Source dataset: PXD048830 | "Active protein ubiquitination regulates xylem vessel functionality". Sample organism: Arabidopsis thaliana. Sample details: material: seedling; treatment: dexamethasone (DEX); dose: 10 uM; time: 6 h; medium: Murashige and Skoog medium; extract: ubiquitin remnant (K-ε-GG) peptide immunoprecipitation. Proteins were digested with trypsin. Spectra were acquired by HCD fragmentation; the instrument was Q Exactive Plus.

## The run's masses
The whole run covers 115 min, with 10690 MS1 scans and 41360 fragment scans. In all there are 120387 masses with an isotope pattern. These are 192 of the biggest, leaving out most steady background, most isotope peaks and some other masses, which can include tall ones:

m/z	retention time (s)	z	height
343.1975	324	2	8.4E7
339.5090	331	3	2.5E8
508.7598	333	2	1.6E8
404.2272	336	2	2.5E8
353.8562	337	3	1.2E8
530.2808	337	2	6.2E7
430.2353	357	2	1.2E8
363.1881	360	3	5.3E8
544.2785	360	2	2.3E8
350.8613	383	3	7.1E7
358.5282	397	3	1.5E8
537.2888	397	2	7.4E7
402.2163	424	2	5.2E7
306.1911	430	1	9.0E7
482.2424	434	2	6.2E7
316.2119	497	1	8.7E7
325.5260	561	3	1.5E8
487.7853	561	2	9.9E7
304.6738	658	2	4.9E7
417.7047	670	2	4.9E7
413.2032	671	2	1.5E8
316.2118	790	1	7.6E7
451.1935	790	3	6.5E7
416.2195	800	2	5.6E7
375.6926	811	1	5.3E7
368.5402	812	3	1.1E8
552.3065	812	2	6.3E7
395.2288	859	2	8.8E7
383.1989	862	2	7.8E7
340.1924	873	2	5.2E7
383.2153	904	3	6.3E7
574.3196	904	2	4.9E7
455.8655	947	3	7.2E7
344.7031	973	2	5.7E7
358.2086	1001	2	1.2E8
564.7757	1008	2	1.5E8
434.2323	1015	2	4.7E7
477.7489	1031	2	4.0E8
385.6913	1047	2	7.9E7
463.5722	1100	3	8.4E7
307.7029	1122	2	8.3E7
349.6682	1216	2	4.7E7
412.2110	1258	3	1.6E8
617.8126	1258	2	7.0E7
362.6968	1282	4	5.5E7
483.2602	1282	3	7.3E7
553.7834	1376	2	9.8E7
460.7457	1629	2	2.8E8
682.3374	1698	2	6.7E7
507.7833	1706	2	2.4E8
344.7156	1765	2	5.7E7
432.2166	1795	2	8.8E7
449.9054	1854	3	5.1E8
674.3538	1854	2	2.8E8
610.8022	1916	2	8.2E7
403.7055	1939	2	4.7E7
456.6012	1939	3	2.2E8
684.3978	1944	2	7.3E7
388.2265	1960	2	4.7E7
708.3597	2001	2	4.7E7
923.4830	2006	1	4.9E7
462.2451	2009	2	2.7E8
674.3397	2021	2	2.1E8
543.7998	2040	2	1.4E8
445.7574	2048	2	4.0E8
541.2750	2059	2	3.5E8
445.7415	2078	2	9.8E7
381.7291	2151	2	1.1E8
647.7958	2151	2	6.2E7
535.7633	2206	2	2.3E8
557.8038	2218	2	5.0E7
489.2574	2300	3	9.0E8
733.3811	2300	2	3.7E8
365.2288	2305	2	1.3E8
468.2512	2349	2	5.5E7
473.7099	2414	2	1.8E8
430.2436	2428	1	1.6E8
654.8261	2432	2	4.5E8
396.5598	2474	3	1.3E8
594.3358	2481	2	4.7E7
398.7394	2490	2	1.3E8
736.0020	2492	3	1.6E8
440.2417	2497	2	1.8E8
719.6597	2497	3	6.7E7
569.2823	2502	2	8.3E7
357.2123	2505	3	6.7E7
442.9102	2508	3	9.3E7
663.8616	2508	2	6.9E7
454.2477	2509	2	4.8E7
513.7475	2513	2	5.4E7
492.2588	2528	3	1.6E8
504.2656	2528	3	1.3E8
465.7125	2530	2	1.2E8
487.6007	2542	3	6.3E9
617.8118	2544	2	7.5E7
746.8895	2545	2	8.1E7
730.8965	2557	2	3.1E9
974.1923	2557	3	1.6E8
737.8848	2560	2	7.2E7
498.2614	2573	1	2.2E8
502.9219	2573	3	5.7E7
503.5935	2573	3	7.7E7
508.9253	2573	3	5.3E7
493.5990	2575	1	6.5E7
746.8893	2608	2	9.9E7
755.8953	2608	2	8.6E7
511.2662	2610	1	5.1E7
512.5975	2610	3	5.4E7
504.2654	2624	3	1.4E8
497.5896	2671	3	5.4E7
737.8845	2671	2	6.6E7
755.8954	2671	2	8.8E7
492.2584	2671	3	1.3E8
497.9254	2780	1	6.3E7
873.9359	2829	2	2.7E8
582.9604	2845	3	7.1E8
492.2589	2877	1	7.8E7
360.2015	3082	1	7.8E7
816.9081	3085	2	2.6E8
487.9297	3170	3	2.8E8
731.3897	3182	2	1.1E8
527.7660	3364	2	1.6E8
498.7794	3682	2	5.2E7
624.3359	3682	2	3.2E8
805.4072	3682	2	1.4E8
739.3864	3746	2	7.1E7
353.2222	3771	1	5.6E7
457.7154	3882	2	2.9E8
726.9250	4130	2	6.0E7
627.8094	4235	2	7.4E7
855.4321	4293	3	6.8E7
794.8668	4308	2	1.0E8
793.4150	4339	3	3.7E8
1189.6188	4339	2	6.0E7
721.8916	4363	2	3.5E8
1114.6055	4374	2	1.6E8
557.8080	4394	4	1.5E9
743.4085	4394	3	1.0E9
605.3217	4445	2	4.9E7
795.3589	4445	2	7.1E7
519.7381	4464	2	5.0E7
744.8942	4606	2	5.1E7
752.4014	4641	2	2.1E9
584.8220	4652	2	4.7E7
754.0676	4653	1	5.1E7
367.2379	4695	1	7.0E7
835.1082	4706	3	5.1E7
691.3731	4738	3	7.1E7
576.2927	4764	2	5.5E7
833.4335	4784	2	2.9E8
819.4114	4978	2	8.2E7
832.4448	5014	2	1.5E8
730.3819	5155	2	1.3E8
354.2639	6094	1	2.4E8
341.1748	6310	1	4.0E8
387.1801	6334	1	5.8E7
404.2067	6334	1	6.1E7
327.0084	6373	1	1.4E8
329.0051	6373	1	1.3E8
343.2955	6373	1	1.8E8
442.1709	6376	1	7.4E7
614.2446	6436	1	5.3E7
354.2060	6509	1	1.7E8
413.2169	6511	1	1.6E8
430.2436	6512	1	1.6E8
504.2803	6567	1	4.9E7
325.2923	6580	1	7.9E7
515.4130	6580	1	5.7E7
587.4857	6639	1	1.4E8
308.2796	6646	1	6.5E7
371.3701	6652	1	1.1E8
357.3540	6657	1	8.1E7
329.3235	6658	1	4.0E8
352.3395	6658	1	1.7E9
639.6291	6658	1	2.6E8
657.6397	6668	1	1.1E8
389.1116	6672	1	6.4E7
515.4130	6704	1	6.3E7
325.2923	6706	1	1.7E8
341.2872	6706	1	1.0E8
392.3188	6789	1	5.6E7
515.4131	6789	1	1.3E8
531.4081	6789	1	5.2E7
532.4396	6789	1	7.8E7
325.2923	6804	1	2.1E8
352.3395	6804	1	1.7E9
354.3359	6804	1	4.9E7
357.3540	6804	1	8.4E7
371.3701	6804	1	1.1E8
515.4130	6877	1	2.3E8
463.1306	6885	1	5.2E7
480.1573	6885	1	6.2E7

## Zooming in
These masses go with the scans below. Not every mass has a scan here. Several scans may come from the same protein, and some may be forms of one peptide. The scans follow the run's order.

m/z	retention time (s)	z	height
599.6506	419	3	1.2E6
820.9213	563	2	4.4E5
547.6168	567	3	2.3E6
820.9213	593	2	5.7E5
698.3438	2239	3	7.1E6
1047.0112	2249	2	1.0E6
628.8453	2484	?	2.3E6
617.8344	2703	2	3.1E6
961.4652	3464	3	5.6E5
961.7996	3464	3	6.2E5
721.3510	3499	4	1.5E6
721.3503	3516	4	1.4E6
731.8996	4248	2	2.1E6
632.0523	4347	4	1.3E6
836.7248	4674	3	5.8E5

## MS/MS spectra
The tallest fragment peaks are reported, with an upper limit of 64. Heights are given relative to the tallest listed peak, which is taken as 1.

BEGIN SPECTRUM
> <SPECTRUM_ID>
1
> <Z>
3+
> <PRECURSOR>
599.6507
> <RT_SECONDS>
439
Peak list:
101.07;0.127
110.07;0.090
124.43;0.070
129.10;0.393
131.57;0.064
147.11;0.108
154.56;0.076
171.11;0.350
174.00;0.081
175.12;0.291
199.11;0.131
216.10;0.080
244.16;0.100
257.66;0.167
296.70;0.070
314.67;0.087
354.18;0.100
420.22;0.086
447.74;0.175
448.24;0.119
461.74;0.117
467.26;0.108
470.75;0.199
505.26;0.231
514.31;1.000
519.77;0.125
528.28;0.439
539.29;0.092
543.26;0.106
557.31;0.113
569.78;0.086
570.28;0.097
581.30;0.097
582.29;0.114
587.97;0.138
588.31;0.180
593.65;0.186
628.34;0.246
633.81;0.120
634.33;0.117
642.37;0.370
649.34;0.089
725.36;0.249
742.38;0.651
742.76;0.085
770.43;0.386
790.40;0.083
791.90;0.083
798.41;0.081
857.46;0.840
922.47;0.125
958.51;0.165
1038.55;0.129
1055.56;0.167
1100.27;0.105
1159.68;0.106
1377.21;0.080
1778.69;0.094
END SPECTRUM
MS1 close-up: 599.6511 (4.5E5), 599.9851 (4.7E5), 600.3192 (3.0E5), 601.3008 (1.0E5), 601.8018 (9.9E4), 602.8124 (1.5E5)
Marked peaks: [(175.12, "y1"), (514.31, "y3"), (257.66, "y3^2+"), (642.37, "y4"), (770.43, "y5"), (857.46, "y6"), (958.51, "y7"), (1055.56, "y8"), (528.28, "y8^2+"), (557.31, "b5"), (628.34, "b6"), (314.67, "b6^2+"), (742.38, "b7"), (420.22, "b8^2+"), (470.75, "b9^2+"), (1038.55, "y8-NH3"), (519.77, "y8-NH3^2+"), (539.29, "b5-H2O"), (725.36, "b7-NH3"), (922.47, "b9-H2O"), (461.74, "b9-H2O^2+"), (505.26, "b10-H2O^2+"), (569.78, "b11-NH3^2+"), (633.81, "b12-NH3^2+"), (593.65, "precursor-H2O^3+"), (171.11, "int(VA)"), (199.11, "int(PT)"), (216.10, "int(NT)"), (354.18, "int(QQP)"), (101.07, "Imm-Q"), (570.28, "b11-NH3^2+ isotope")]
Call: KNNTVANPTSQQPK(gg)R (prob. 0.99)

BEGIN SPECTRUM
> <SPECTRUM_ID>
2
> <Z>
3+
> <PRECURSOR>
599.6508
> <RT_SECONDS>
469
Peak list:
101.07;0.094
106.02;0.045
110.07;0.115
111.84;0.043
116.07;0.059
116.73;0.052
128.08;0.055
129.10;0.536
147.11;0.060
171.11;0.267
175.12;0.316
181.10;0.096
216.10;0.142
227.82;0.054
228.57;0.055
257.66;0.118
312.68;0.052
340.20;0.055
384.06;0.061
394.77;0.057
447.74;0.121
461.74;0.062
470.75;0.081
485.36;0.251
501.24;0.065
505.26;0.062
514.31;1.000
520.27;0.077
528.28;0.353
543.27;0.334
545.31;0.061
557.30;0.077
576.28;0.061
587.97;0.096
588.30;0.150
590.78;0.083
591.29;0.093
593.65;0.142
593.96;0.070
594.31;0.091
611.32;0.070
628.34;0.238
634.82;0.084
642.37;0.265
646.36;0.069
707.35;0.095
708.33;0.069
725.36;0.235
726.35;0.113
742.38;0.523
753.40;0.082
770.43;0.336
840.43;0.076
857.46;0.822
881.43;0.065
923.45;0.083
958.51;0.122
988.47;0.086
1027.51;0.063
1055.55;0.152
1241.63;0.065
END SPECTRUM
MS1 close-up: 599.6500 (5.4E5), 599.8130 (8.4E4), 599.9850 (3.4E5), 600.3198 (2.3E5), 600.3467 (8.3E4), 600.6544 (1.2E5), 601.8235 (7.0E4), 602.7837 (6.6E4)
The same precursor as scan 1. Recurring here: that scan's y3, y3^2+, y4, y5, y6, y7, y8 and y8^2+.
Marked peaks: [(175.12, "y1"), (514.31, "y3"), (257.66, "y3^2+"), (642.37, "y4"), (770.43, "y5"), (857.46, "y6"), (958.51, "y7"), (1055.55, "y8"), (528.28, "y8^2+"), (557.30, "b5"), (628.34, "b6"), (742.38, "b7"), (470.75, "b9^2+"), (1027.51, "b10"), (753.40, "y5-NH3"), (840.43, "y6-NH3"), (611.32, "b6-NH3"), (725.36, "b7-NH3"), (923.45, "b9-NH3"), (461.74, "b9-H2O^2+"), (505.26, "b10-H2O^2+"), (593.65, "precursor-H2O^3+"), (593.96, "precursor-NH3^3+"), (171.11, "int(VA)"), (216.10, "int(NT)"), (340.20, "int(PK(gg))"), (101.07, "Imm-Q")]
Call: KNNTVANPTSQQPK(gg)R (prob. 0.99)

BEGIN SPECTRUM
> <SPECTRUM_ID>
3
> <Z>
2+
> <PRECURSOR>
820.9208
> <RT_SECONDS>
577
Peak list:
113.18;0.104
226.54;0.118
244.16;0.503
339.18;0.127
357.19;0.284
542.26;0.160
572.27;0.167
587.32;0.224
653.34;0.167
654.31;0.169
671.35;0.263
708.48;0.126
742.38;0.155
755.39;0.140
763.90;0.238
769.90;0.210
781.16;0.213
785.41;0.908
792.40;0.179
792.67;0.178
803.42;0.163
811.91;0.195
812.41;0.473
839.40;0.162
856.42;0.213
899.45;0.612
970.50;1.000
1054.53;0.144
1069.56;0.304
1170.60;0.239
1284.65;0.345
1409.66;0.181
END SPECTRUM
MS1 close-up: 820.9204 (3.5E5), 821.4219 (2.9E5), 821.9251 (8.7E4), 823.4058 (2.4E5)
Marked peaks: [(244.16, "y2"), (587.32, "y5"), (785.41, "y7"), (899.45, "y8"), (970.50, "y9"), (1069.56, "y10"), (1170.60, "y11"), (1284.65, "y12"), (357.19, "b2"), (572.27, "b4"), (671.35, "b5"), (742.38, "b6"), (856.42, "b7"), (1054.53, "b9"), (339.18, "b2-H2O"), (653.34, "b5-H2O"), (654.31, "b5-NH3"), (839.40, "b7-NH3"), (811.91, "precursor-H2O^2+"), (812.41, "precursor-NH3^2+")]
Call: K(gg)NNTVANPTSQQPK (prob. 0.99)

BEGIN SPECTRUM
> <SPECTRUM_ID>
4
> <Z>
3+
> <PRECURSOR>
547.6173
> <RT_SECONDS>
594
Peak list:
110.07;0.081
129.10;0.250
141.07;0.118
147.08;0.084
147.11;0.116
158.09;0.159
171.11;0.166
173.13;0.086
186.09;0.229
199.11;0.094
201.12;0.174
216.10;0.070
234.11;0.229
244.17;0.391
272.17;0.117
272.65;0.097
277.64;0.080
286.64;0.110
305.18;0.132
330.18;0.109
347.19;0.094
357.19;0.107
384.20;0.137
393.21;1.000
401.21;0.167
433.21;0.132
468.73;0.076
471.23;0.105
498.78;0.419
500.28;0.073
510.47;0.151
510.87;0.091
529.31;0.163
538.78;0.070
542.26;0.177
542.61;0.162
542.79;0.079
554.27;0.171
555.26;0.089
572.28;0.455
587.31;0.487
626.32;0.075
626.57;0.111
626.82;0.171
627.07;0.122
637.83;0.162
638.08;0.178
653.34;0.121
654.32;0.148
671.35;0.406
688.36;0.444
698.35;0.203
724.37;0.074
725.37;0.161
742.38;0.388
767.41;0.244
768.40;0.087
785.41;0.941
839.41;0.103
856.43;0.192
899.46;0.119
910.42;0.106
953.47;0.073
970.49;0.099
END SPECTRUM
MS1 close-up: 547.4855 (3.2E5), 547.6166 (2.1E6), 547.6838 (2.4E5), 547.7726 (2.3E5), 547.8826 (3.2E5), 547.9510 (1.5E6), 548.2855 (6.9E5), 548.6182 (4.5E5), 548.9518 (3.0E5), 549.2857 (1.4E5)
The same neutral mass as scan 3, in a different charge state and at about the same time. Shared peaks include that scan's b5, b6, b7, y2, y5, y7, y8 and y9.
Marked peaks: [(147.11, "y1"), (244.17, "y2"), (500.28, "y4"), (587.31, "y5"), (688.36, "y6"), (785.41, "y7"), (393.21, "y7^2+"), (899.46, "y8"), (970.49, "y9"), (357.19, "b2"), (471.23, "b3"), (572.28, "b4"), (286.64, "b4^2+"), (671.35, "b5"), (742.38, "b6"), (856.43, "b7"), (953.47, "b8"), (129.10, "y1-H2O"), (767.41, "y7-H2O"), (384.20, "y7-H2O^2+"), (554.27, "b4-H2O"), (277.64, "b4-H2O^2+"), (653.34, "b5-H2O"), (654.32, "b5-NH3"), (724.37, "b6-H2O"), (839.41, "b7-NH3"), (468.73, "b8-NH3^2+"), (158.09, "int(AN-CO)"), (171.11, "int(VA)"), (173.13, "int(TV-CO)"), (186.09, "int(AN)"), (199.11, "int(PT)"), (201.12, "int(TV)"), (216.10, "int(NT)"), (542.26, "int(PTSQQ)")]
Call: K(gg)NNTVANPTSQQPK (prob. 0.99)

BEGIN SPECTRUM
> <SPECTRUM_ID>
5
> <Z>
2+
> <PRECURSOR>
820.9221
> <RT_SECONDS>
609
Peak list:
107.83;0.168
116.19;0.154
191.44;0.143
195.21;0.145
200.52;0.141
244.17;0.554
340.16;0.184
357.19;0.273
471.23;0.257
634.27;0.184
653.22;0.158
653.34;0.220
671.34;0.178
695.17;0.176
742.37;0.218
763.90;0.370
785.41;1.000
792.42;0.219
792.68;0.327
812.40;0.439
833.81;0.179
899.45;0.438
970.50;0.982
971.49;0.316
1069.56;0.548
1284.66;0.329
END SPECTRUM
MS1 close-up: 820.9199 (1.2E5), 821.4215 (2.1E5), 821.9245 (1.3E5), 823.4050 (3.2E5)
Same neutral mass as scan 4, in a different charge state and at about the same time. Recurring here: scan 4's b2, b3, b5, b6, y2, y7, y8 and y9.
Marked peaks: [(244.17, "y2"), (785.41, "y7"), (899.45, "y8"), (970.50, "y9"), (1069.56, "y10"), (1284.66, "y12"), (357.19, "b2"), (471.23, "b3"), (671.34, "b5"), (742.37, "b6"), (340.16, "b2-NH3"), (653.34, "b5-H2O"), (812.40, "precursor-NH3^2+")]
Call: K(gg)NNTVANPTSQQPK (prob. 0.99)

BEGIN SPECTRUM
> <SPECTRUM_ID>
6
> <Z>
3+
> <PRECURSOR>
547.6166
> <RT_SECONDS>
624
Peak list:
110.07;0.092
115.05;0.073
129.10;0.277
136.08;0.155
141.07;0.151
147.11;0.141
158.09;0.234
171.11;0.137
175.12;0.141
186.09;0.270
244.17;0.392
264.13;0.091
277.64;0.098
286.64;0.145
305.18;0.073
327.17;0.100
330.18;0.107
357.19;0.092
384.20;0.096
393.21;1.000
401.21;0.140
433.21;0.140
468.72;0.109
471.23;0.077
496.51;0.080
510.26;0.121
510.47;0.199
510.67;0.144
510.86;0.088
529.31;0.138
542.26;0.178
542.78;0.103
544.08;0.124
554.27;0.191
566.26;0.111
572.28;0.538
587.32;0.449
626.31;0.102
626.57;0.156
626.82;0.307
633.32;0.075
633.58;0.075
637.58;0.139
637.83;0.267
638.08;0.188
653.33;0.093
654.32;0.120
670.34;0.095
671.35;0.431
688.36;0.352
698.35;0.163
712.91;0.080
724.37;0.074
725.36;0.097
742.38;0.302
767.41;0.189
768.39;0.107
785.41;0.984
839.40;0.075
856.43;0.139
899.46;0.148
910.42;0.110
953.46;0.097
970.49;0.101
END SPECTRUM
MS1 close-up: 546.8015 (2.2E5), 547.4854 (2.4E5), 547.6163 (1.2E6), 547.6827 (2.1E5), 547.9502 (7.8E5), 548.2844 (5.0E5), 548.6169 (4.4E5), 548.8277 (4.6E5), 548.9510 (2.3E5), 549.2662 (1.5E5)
Same neutral mass as scan 3, in a different charge state. Shared peaks include that scan's b5, b6, b7, y2, y5, y7, y8 and y9.
Marked peaks: [(147.11, "y1"), (244.17, "y2"), (587.32, "y5"), (688.36, "y6"), (785.41, "y7"), (393.21, "y7^2+"), (899.46, "y8"), (970.49, "y9"), (357.19, "b2"), (471.23, "b3"), (572.28, "b4"), (286.64, "b4^2+"), (671.35, "b5"), (742.38, "b6"), (856.43, "b7"), (129.10, "y1-H2O"), (670.34, "y6-H2O"), (768.39, "y7-NH3"), (384.20, "y7-H2O^2+"), (554.27, "b4-H2O"), (277.64, "b4-H2O^2+"), (653.33, "b5-H2O"), (654.32, "b5-NH3"), (327.17, "b5-H2O^2+"), (724.37, "b6-H2O"), (725.36, "b6-NH3"), (839.40, "b7-NH3"), (468.72, "b8-NH3^2+"), (158.09, "int(AN-CO)"), (171.11, "int(VA)"), (186.09, "int(AN)"), (542.26, "int(PTSQQ)")]
Call: K(gg)NNTVANPTSQQPK (prob. 0.99)

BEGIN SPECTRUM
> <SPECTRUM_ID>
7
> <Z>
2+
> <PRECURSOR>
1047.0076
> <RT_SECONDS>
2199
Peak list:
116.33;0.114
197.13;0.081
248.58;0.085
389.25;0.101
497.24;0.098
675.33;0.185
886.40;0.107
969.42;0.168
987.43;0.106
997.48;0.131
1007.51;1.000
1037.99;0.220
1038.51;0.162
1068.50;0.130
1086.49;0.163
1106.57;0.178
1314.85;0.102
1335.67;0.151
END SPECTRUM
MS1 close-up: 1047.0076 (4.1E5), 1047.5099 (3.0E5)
Marked peaks: [(389.25, "y2"), (1007.51, "y8"), (1106.57, "y9"), (1335.67, "y12"), (997.48, "y19^2+"), (197.13, "b2"), (497.24, "b5"), (886.40, "b10"), (987.43, "b11"), (1086.49, "b12"), (969.42, "b11-H2O"), (1068.50, "b12-H2O"), (1037.99, "precursor-H2O^2+"), (1038.51, "precursor-NH3^2+")]
Call: VPNDASSSGATVPSGFTEK(gg)K (prob. 0.90)

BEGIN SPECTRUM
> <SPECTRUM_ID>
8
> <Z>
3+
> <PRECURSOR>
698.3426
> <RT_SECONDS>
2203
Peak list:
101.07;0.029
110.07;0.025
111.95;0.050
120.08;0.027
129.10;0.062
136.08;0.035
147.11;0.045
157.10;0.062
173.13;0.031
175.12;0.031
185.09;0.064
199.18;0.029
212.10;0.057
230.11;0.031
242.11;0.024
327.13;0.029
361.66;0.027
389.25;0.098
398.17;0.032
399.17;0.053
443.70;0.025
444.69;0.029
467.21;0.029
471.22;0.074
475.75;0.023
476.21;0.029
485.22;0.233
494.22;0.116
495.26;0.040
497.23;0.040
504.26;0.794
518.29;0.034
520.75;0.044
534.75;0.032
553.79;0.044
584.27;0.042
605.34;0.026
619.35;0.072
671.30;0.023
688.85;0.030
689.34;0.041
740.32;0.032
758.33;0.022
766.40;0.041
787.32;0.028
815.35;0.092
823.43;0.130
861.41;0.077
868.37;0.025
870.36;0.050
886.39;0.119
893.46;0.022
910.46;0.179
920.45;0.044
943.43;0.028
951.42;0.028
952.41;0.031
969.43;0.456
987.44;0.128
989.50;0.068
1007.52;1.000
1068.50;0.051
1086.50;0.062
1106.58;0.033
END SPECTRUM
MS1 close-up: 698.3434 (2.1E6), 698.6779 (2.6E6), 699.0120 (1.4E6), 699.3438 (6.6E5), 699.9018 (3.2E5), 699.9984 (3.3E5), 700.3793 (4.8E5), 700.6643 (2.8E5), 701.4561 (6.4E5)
Same neutral mass as scan 7, at another charge and at about the same time. The peaks in common include that scan's b5, b10, b11, b12, y2, y8 and y9.
Marked peaks: [(147.11, "y1"), (389.25, "y2"), (518.29, "y3"), (766.40, "y5"), (823.43, "y6"), (910.46, "y7"), (1007.52, "y8"), (504.26, "y8^2+"), (1106.58, "y9"), (553.79, "y9^2+"), (497.23, "b5"), (584.27, "b6"), (671.30, "b7"), (758.33, "b8"), (815.35, "b9"), (886.39, "b10"), (987.44, "b11"), (1086.50, "b12"), (129.10, "y1-H2O"), (989.50, "y8-H2O"), (495.26, "y8-H2O^2+"), (740.32, "b8-H2O"), (969.43, "b11-H2O"), (1068.50, "b12-H2O"), (157.10, "int(PS-CO)"), (185.09, "int(PS)"), (212.10, "int(PN)"), (230.11, "int(GAT)"), (242.11, "int(PSG)"), (327.13, "int(PND)"), (398.17, "int(PNDA)"), (120.08, "Imm-F")]
Call: VPNDASSSGATVPSGFTEK(gg)K (prob. 0.98)

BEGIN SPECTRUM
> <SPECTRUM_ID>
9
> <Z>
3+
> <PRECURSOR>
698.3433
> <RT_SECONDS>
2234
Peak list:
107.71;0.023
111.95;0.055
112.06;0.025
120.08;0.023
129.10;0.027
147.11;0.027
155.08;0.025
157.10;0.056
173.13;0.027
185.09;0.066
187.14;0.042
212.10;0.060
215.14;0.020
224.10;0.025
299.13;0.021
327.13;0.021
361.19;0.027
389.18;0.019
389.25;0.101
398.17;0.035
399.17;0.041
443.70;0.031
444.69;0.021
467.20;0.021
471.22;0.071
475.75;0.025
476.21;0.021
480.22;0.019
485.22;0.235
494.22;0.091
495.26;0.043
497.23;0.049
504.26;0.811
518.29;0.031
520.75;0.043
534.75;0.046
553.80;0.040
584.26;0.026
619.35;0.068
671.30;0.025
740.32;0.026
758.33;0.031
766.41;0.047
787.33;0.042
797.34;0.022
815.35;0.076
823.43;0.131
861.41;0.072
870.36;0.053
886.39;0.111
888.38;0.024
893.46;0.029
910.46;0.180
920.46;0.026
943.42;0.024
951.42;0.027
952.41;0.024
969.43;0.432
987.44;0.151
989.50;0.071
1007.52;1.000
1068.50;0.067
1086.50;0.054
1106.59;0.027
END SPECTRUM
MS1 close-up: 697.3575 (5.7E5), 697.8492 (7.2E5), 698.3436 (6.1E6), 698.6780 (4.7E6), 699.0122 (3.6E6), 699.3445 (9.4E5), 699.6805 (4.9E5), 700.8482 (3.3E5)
Same precursor as scan 8. Shared peaks include scan 8's y3, y5, y6, y7, y8, y8^2+, y9 and y9^2+.
Marked peaks: [(147.11, "y1"), (389.25, "y2"), (518.29, "y3"), (766.41, "y5"), (823.43, "y6"), (910.46, "y7"), (1007.52, "y8"), (504.26, "y8^2+"), (1106.59, "y9"), (553.80, "y9^2+"), (497.23, "b5"), (584.26, "b6"), (671.30, "b7"), (758.33, "b8"), (815.35, "b9"), (886.39, "b10"), (987.44, "b11"), (1086.50, "b12"), (129.10, "y1-H2O"), (989.50, "y8-H2O"), (495.26, "y8-H2O^2+"), (740.32, "b8-H2O"), (797.34, "b9-H2O"), (969.43, "b11-H2O"), (1068.50, "b12-H2O"), (157.10, "int(PS-CO)"), (185.09, "int(PS)"), (212.10, "int(PN)"), (327.13, "int(PND)"), (389.18, "int(PSGF)"), (398.17, "int(PNDA)"), (120.08, "Imm-F")]
Call: VPNDASSSGATVPSGFTEK(gg)K (prob. 0.98)

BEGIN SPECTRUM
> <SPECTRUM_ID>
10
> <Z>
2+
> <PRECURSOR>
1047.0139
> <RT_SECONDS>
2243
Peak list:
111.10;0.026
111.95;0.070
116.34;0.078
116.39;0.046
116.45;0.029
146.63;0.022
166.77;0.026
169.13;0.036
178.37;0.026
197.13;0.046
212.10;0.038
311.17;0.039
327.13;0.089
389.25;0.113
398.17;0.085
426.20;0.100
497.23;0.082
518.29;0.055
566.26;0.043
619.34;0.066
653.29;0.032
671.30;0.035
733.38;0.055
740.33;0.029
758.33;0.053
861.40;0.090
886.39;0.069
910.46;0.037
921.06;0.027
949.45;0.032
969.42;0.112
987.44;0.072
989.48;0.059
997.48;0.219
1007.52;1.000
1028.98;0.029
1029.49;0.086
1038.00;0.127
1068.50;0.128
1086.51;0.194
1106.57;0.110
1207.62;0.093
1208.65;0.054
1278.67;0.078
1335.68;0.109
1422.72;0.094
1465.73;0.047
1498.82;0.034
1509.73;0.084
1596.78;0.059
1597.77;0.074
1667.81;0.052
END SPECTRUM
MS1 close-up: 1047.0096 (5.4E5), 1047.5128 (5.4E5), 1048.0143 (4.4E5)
Same neutral mass as scan 9, at another charge and at about the same time. The peaks in common include scan 9's b10, b11, b12, y2, y3, y7, y8 and y9.
Marked peaks: [(389.25, "y2"), (518.29, "y3"), (619.34, "y4"), (910.46, "y7"), (1007.52, "y8"), (1106.57, "y9"), (1207.62, "y10"), (1278.67, "y11"), (1335.68, "y12"), (1422.72, "y13"), (1509.73, "y14"), (1596.78, "y15"), (1667.81, "y16"), (997.48, "y19^2+"), (197.13, "b2"), (311.17, "b3"), (426.20, "b4"), (497.23, "b5"), (671.30, "b7"), (758.33, "b8"), (886.39, "b10"), (987.44, "b11"), (1086.51, "b12"), (566.26, "b6-H2O"), (653.29, "b7-H2O"), (740.33, "b8-H2O"), (969.42, "b11-H2O"), (1068.50, "b12-H2O"), (169.13, "a2"), (1038.00, "precursor-H2O^2+"), (212.10, "int(PN)"), (327.13, "int(PND)"), (398.17, "int(PNDA)")]
Call: VPNDASSSGATVPSGFTEK(gg)K (prob. 0.99)

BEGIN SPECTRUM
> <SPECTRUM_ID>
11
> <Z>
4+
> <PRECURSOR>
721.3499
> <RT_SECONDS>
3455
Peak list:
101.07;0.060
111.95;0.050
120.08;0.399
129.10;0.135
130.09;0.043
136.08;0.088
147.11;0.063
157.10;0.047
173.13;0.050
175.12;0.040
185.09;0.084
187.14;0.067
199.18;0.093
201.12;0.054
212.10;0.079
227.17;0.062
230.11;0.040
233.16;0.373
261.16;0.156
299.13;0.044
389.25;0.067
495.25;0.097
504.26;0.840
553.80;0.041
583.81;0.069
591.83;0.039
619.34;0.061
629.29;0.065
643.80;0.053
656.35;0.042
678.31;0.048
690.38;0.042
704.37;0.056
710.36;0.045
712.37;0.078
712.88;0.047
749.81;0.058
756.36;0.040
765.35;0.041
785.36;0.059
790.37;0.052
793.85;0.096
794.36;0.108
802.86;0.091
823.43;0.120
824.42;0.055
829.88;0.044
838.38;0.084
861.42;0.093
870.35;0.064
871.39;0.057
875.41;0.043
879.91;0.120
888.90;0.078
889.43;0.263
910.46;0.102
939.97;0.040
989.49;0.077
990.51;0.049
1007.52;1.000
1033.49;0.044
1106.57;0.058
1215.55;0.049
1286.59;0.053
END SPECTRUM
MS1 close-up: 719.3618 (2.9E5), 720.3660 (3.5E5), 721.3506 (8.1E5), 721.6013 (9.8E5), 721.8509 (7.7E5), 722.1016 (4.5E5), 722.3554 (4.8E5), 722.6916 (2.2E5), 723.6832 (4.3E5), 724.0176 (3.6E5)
Compared with scan 10, the neutral mass is about 789.36 Da heavier. Recurring here: that scan's y2, y4, y7, y8 and y9. Moved by the same mass: that scan's b4 to 1215.55 (b10 here), b5 to 1286.59 (b11 here).
Marked peaks: [(147.11, "y1"), (389.25, "y2"), (619.34, "y4"), (823.43, "y6"), (910.46, "y7"), (1007.52, "y8"), (504.26, "y8^2+"), (1106.57, "y9"), (553.80, "y9^2+"), (261.16, "b2"), (790.37, "b6"), (889.43, "b7"), (1215.55, "b10"), (1286.59, "b11"), (643.80, "b11^2+"), (802.86, "b15^2+"), (838.38, "b16^2+"), (888.90, "b17^2+"), (129.10, "y1-H2O"), (130.09, "y1-NH3"), (989.49, "y8-H2O"), (495.25, "y8-H2O^2+"), (678.31, "b12-H2O^2+"), (765.35, "b14-H2O^2+"), (793.85, "b15-H2O^2+"), (829.88, "b16-NH3^2+"), (879.91, "b17-H2O^2+"), (233.16, "a2"), (157.10, "int(PS-CO)"), (173.13, "int(TV-CO)"), (185.09, "int(PS)"), (201.12, "int(TV)"), (212.10, "int(PN)"), (230.11, "int(GAT)"), (120.08, "Imm-F")]
Call: FLDEERVPNDASSSGATVPSGFTEK(gg)K (prob. 0.99)

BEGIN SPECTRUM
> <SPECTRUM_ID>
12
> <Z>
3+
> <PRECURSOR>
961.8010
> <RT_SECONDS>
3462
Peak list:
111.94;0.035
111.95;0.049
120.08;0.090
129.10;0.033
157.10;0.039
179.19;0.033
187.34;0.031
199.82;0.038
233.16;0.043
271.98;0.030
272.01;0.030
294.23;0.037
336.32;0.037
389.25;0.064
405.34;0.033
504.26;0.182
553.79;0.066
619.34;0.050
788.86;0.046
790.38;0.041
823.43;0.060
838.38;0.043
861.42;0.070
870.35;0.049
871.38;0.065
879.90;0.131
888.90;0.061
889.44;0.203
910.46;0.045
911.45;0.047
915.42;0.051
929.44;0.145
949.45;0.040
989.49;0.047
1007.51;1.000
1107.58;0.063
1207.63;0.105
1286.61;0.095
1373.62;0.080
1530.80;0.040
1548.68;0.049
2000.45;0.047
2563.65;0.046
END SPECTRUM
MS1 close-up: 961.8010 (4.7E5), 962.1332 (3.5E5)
Marked peaks: [(389.25, "y2"), (619.34, "y4"), (823.43, "y6"), (910.46, "y7"), (1007.51, "y8"), (504.26, "y8^2+"), (553.79, "y9^2+"), (1207.63, "y10"), (790.38, "b6"), (889.44, "b7"), (1286.61, "b11"), (1373.62, "b12"), (838.38, "b16^2+"), (888.90, "b17^2+"), (129.10, "y1-H2O"), (989.49, "y8-H2O"), (879.90, "b17-H2O^2+"), (929.44, "b18-H2O^2+"), (233.16, "a2"), (120.08, "Imm-F")]
Call: FLDEERVPNDASSSGATVPSGFTEK(gg)K with an M+1 precursor (prob. 0.90)

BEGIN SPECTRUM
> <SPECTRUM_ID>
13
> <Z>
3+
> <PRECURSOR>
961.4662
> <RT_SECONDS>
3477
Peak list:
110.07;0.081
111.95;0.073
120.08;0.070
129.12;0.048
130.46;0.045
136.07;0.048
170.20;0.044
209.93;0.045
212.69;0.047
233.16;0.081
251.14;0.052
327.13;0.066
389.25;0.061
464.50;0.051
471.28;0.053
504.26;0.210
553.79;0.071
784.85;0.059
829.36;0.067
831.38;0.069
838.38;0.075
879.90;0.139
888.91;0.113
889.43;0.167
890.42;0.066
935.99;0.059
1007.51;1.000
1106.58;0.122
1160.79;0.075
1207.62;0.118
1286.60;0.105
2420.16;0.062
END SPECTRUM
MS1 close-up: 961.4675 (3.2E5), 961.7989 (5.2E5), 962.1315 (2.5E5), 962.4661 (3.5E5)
Same neutral mass as scan 11, at another charge and at about the same time. Recurring here: that scan's b11, b16^2+, b17^2+, y2, y8, y8^2+, y9 and y9^2+.
Marked peaks: [(389.25, "y2"), (1007.51, "y8"), (504.26, "y8^2+"), (1106.58, "y9"), (553.79, "y9^2+"), (1207.62, "y10"), (889.43, "b7"), (1286.60, "b11"), (838.38, "b16^2+"), (888.91, "b17^2+"), (251.14, "y3-NH3^2+"), (829.36, "b16-H2O^2+"), (879.90, "b17-H2O^2+"), (233.16, "a2"), (327.13, "int(PND)"), (120.08, "Imm-F")]
Call: FLDEERVPNDASSSGATVPSGFTEK(gg)K (prob. 0.55); or another sequence or form (prob. 0.45)

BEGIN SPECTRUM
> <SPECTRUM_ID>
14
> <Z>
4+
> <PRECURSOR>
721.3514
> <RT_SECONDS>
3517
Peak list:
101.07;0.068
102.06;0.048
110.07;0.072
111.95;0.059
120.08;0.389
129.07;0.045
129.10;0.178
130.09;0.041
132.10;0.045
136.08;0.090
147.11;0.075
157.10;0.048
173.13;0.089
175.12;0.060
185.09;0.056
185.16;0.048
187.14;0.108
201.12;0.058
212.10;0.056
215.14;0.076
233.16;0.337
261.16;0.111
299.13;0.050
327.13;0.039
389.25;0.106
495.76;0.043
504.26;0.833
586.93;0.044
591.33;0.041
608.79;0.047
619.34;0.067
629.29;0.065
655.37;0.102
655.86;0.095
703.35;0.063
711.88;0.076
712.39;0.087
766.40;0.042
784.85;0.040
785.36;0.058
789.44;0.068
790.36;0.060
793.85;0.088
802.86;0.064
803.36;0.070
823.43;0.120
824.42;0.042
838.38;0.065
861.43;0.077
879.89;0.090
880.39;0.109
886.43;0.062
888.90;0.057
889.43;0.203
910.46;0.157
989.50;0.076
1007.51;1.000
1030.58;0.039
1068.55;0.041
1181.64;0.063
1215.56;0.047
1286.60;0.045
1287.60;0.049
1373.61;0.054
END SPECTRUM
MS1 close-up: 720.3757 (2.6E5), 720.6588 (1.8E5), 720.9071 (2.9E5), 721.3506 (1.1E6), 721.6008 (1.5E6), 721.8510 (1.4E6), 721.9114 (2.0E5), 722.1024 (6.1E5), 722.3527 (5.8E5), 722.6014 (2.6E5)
Same precursor as scan 11. Recurring here: scan 11's b17^2+, y1, y2, y4, y6, y7, y8 and y8^2+.
Marked peaks: [(147.11, "y1"), (389.25, "y2"), (619.34, "y4"), (766.40, "y5"), (823.43, "y6"), (910.46, "y7"), (1007.51, "y8"), (504.26, "y8^2+"), (261.16, "b2"), (790.36, "b6"), (889.43, "b7"), (1215.56, "b10"), (1286.60, "b11"), (1373.61, "b12"), (802.86, "b15^2+"), (838.38, "b16^2+"), (888.90, "b17^2+"), (129.10, "y1-H2O"), (130.09, "y1-NH3"), (989.50, "y8-H2O"), (703.35, "y13-NH3^2+"), (793.85, "b15-H2O^2+"), (879.89, "b17-H2O^2+"), (880.39, "b17-NH3^2+"), (233.16, "a2"), (101.07, "int(GA-CO)"), (129.07, "int(GA)"), (157.10, "int(PS-CO)"), (173.13, "int(TV-CO)"), (185.09, "int(PS)"), (201.12, "int(TV)"), (212.10, "int(PN)"), (327.13, "int(PND)"), (102.06, "Imm-E"), (120.08, "Imm-F"), (803.36, "b15^2+ isotope"), (1287.60, "b11 isotope")]
Call: FLDEERVPNDASSSGATVPSGFTEK(gg)K (prob. 0.99)

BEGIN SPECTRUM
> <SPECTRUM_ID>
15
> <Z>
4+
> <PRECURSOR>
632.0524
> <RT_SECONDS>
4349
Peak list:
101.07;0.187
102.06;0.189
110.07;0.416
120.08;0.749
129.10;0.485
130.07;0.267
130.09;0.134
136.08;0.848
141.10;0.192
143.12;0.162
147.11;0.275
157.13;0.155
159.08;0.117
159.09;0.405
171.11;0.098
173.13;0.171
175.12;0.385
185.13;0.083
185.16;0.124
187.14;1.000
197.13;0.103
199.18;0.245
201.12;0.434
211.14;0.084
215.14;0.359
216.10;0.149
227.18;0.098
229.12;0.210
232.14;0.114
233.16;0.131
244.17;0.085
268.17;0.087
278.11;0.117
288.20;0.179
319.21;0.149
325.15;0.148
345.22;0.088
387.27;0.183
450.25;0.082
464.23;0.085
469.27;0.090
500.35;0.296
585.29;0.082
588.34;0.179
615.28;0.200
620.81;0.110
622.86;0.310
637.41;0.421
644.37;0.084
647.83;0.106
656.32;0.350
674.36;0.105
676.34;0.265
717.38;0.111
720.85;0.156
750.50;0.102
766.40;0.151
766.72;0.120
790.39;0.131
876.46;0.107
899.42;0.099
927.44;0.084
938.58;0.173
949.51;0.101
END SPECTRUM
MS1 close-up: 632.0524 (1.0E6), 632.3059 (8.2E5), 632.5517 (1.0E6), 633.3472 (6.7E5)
Marked peaks: [(175.12, "y1"), (450.25, "y4"), (676.34, "y6"), (790.39, "y7"), (927.44, "y8"), (464.23, "y8^2+"), (585.29, "y10^2+"), (620.81, "y11^2+"), (656.32, "y12^2+"), (720.85, "y13^2+"), (899.42, "b7"), (101.07, "a1"), (102.06, "Imm-E"), (110.07, "Imm-H"), (120.08, "Imm-F"), (159.09, "Imm-W")]
Call: QK(gg)GIDENWEAALEHNPEGFAR (prob. 0.99)

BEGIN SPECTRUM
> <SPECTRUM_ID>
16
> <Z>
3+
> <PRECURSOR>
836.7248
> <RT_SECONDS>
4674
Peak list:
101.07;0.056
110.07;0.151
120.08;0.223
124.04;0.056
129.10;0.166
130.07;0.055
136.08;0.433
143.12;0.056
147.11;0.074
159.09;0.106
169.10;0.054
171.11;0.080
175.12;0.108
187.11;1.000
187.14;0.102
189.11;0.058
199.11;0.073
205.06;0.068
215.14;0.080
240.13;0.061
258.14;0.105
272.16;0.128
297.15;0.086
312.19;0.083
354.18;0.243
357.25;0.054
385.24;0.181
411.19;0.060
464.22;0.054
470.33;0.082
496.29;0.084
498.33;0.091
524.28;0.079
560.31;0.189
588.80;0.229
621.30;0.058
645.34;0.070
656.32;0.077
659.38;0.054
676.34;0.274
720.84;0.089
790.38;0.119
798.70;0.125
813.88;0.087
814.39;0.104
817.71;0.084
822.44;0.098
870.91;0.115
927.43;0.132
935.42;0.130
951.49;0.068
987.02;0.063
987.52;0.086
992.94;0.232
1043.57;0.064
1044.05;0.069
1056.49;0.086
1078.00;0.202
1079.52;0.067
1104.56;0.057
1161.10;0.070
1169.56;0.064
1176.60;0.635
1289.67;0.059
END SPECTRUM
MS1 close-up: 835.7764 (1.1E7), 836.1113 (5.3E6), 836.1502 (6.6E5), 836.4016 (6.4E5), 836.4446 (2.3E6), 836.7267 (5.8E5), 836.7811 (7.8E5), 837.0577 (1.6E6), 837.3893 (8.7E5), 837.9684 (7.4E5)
Against scan 15, this peptide measures about 17.03 Da lighter. Recurring here: scan 15's y1, y6, y7, y8, y8^2+, y12^2+ and y13^2+.
Marked peaks: [(175.12, "y1"), (676.34, "y6"), (790.38, "y7"), (927.43, "y8"), (464.22, "y8^2+"), (1056.49, "y9"), (1169.56, "y10"), (656.32, "y12^2+"), (720.84, "y13^2+"), (813.88, "y14^2+"), (870.91, "y15^2+"), (935.42, "y16^2+"), (992.94, "y17^2+"), (1078.00, "y19^2+"), (354.18, "b2"), (411.19, "b3"), (524.28, "b4"), (621.30, "b5-H2O"), (101.07, "Imm-Q"), (110.07, "Imm-H"), (120.08, "Imm-F"), (159.09, "Imm-W"), (814.39, "y14^2+ isotope")]
Call: (pyro)-QK(gg)GIDENWEAALEHNPEGFAR (prob. 0.99)
Probable second peptide in the scan: TGLLLPGYQQDLVTR (2+), giving b3 272.16, b4 385.24, b5 498.33, y10 1176.60

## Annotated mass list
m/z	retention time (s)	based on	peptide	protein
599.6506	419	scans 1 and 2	KNNTVANPTSQQPK(gg)R	DDI1
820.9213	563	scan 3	K(gg)NNTVANPTSQQPK	DDI1
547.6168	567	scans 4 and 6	K(gg)NNTVANPTSQQPK	DDI1
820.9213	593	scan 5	K(gg)NNTVANPTSQQPK	DDI1
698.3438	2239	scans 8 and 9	VPNDASSSGATVPSGFTEK(gg)K	DDI1
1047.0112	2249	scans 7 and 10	VPNDASSSGATVPSGFTEK(gg)K	DDI1
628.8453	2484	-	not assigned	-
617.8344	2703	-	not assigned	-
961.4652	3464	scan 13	FLDEERVPNDASSSGATVPSGFTEK(gg)K (uncertain)	DDI1, if the peptide is right
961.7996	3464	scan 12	FLDEERVPNDASSSGATVPSGFTEK(gg)K with an M+1 precursor	DDI1
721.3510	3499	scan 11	FLDEERVPNDASSSGATVPSGFTEK(gg)K	DDI1
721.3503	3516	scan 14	FLDEERVPNDASSSGATVPSGFTEK(gg)K	DDI1
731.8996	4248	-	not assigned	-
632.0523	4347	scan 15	QK(gg)GIDENWEAALEHNPEGFAR	DDI1
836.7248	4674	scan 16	(pyro)-QK(gg)GIDENWEAALEHNPEGFAR	DDI1

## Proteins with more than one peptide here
- Scans 1, 2, 3, 4, 5, 6, 7, 8, 9, 10, 11, 12, 14, 15 and 16: 5 peptides of Protein DNA-DAMAGE INDUCIBLE 1 (DDI1, Q1EBV4). These scans cover residues 178-198 and 328-367 of its 414 residues. Scan 13 may belong here too.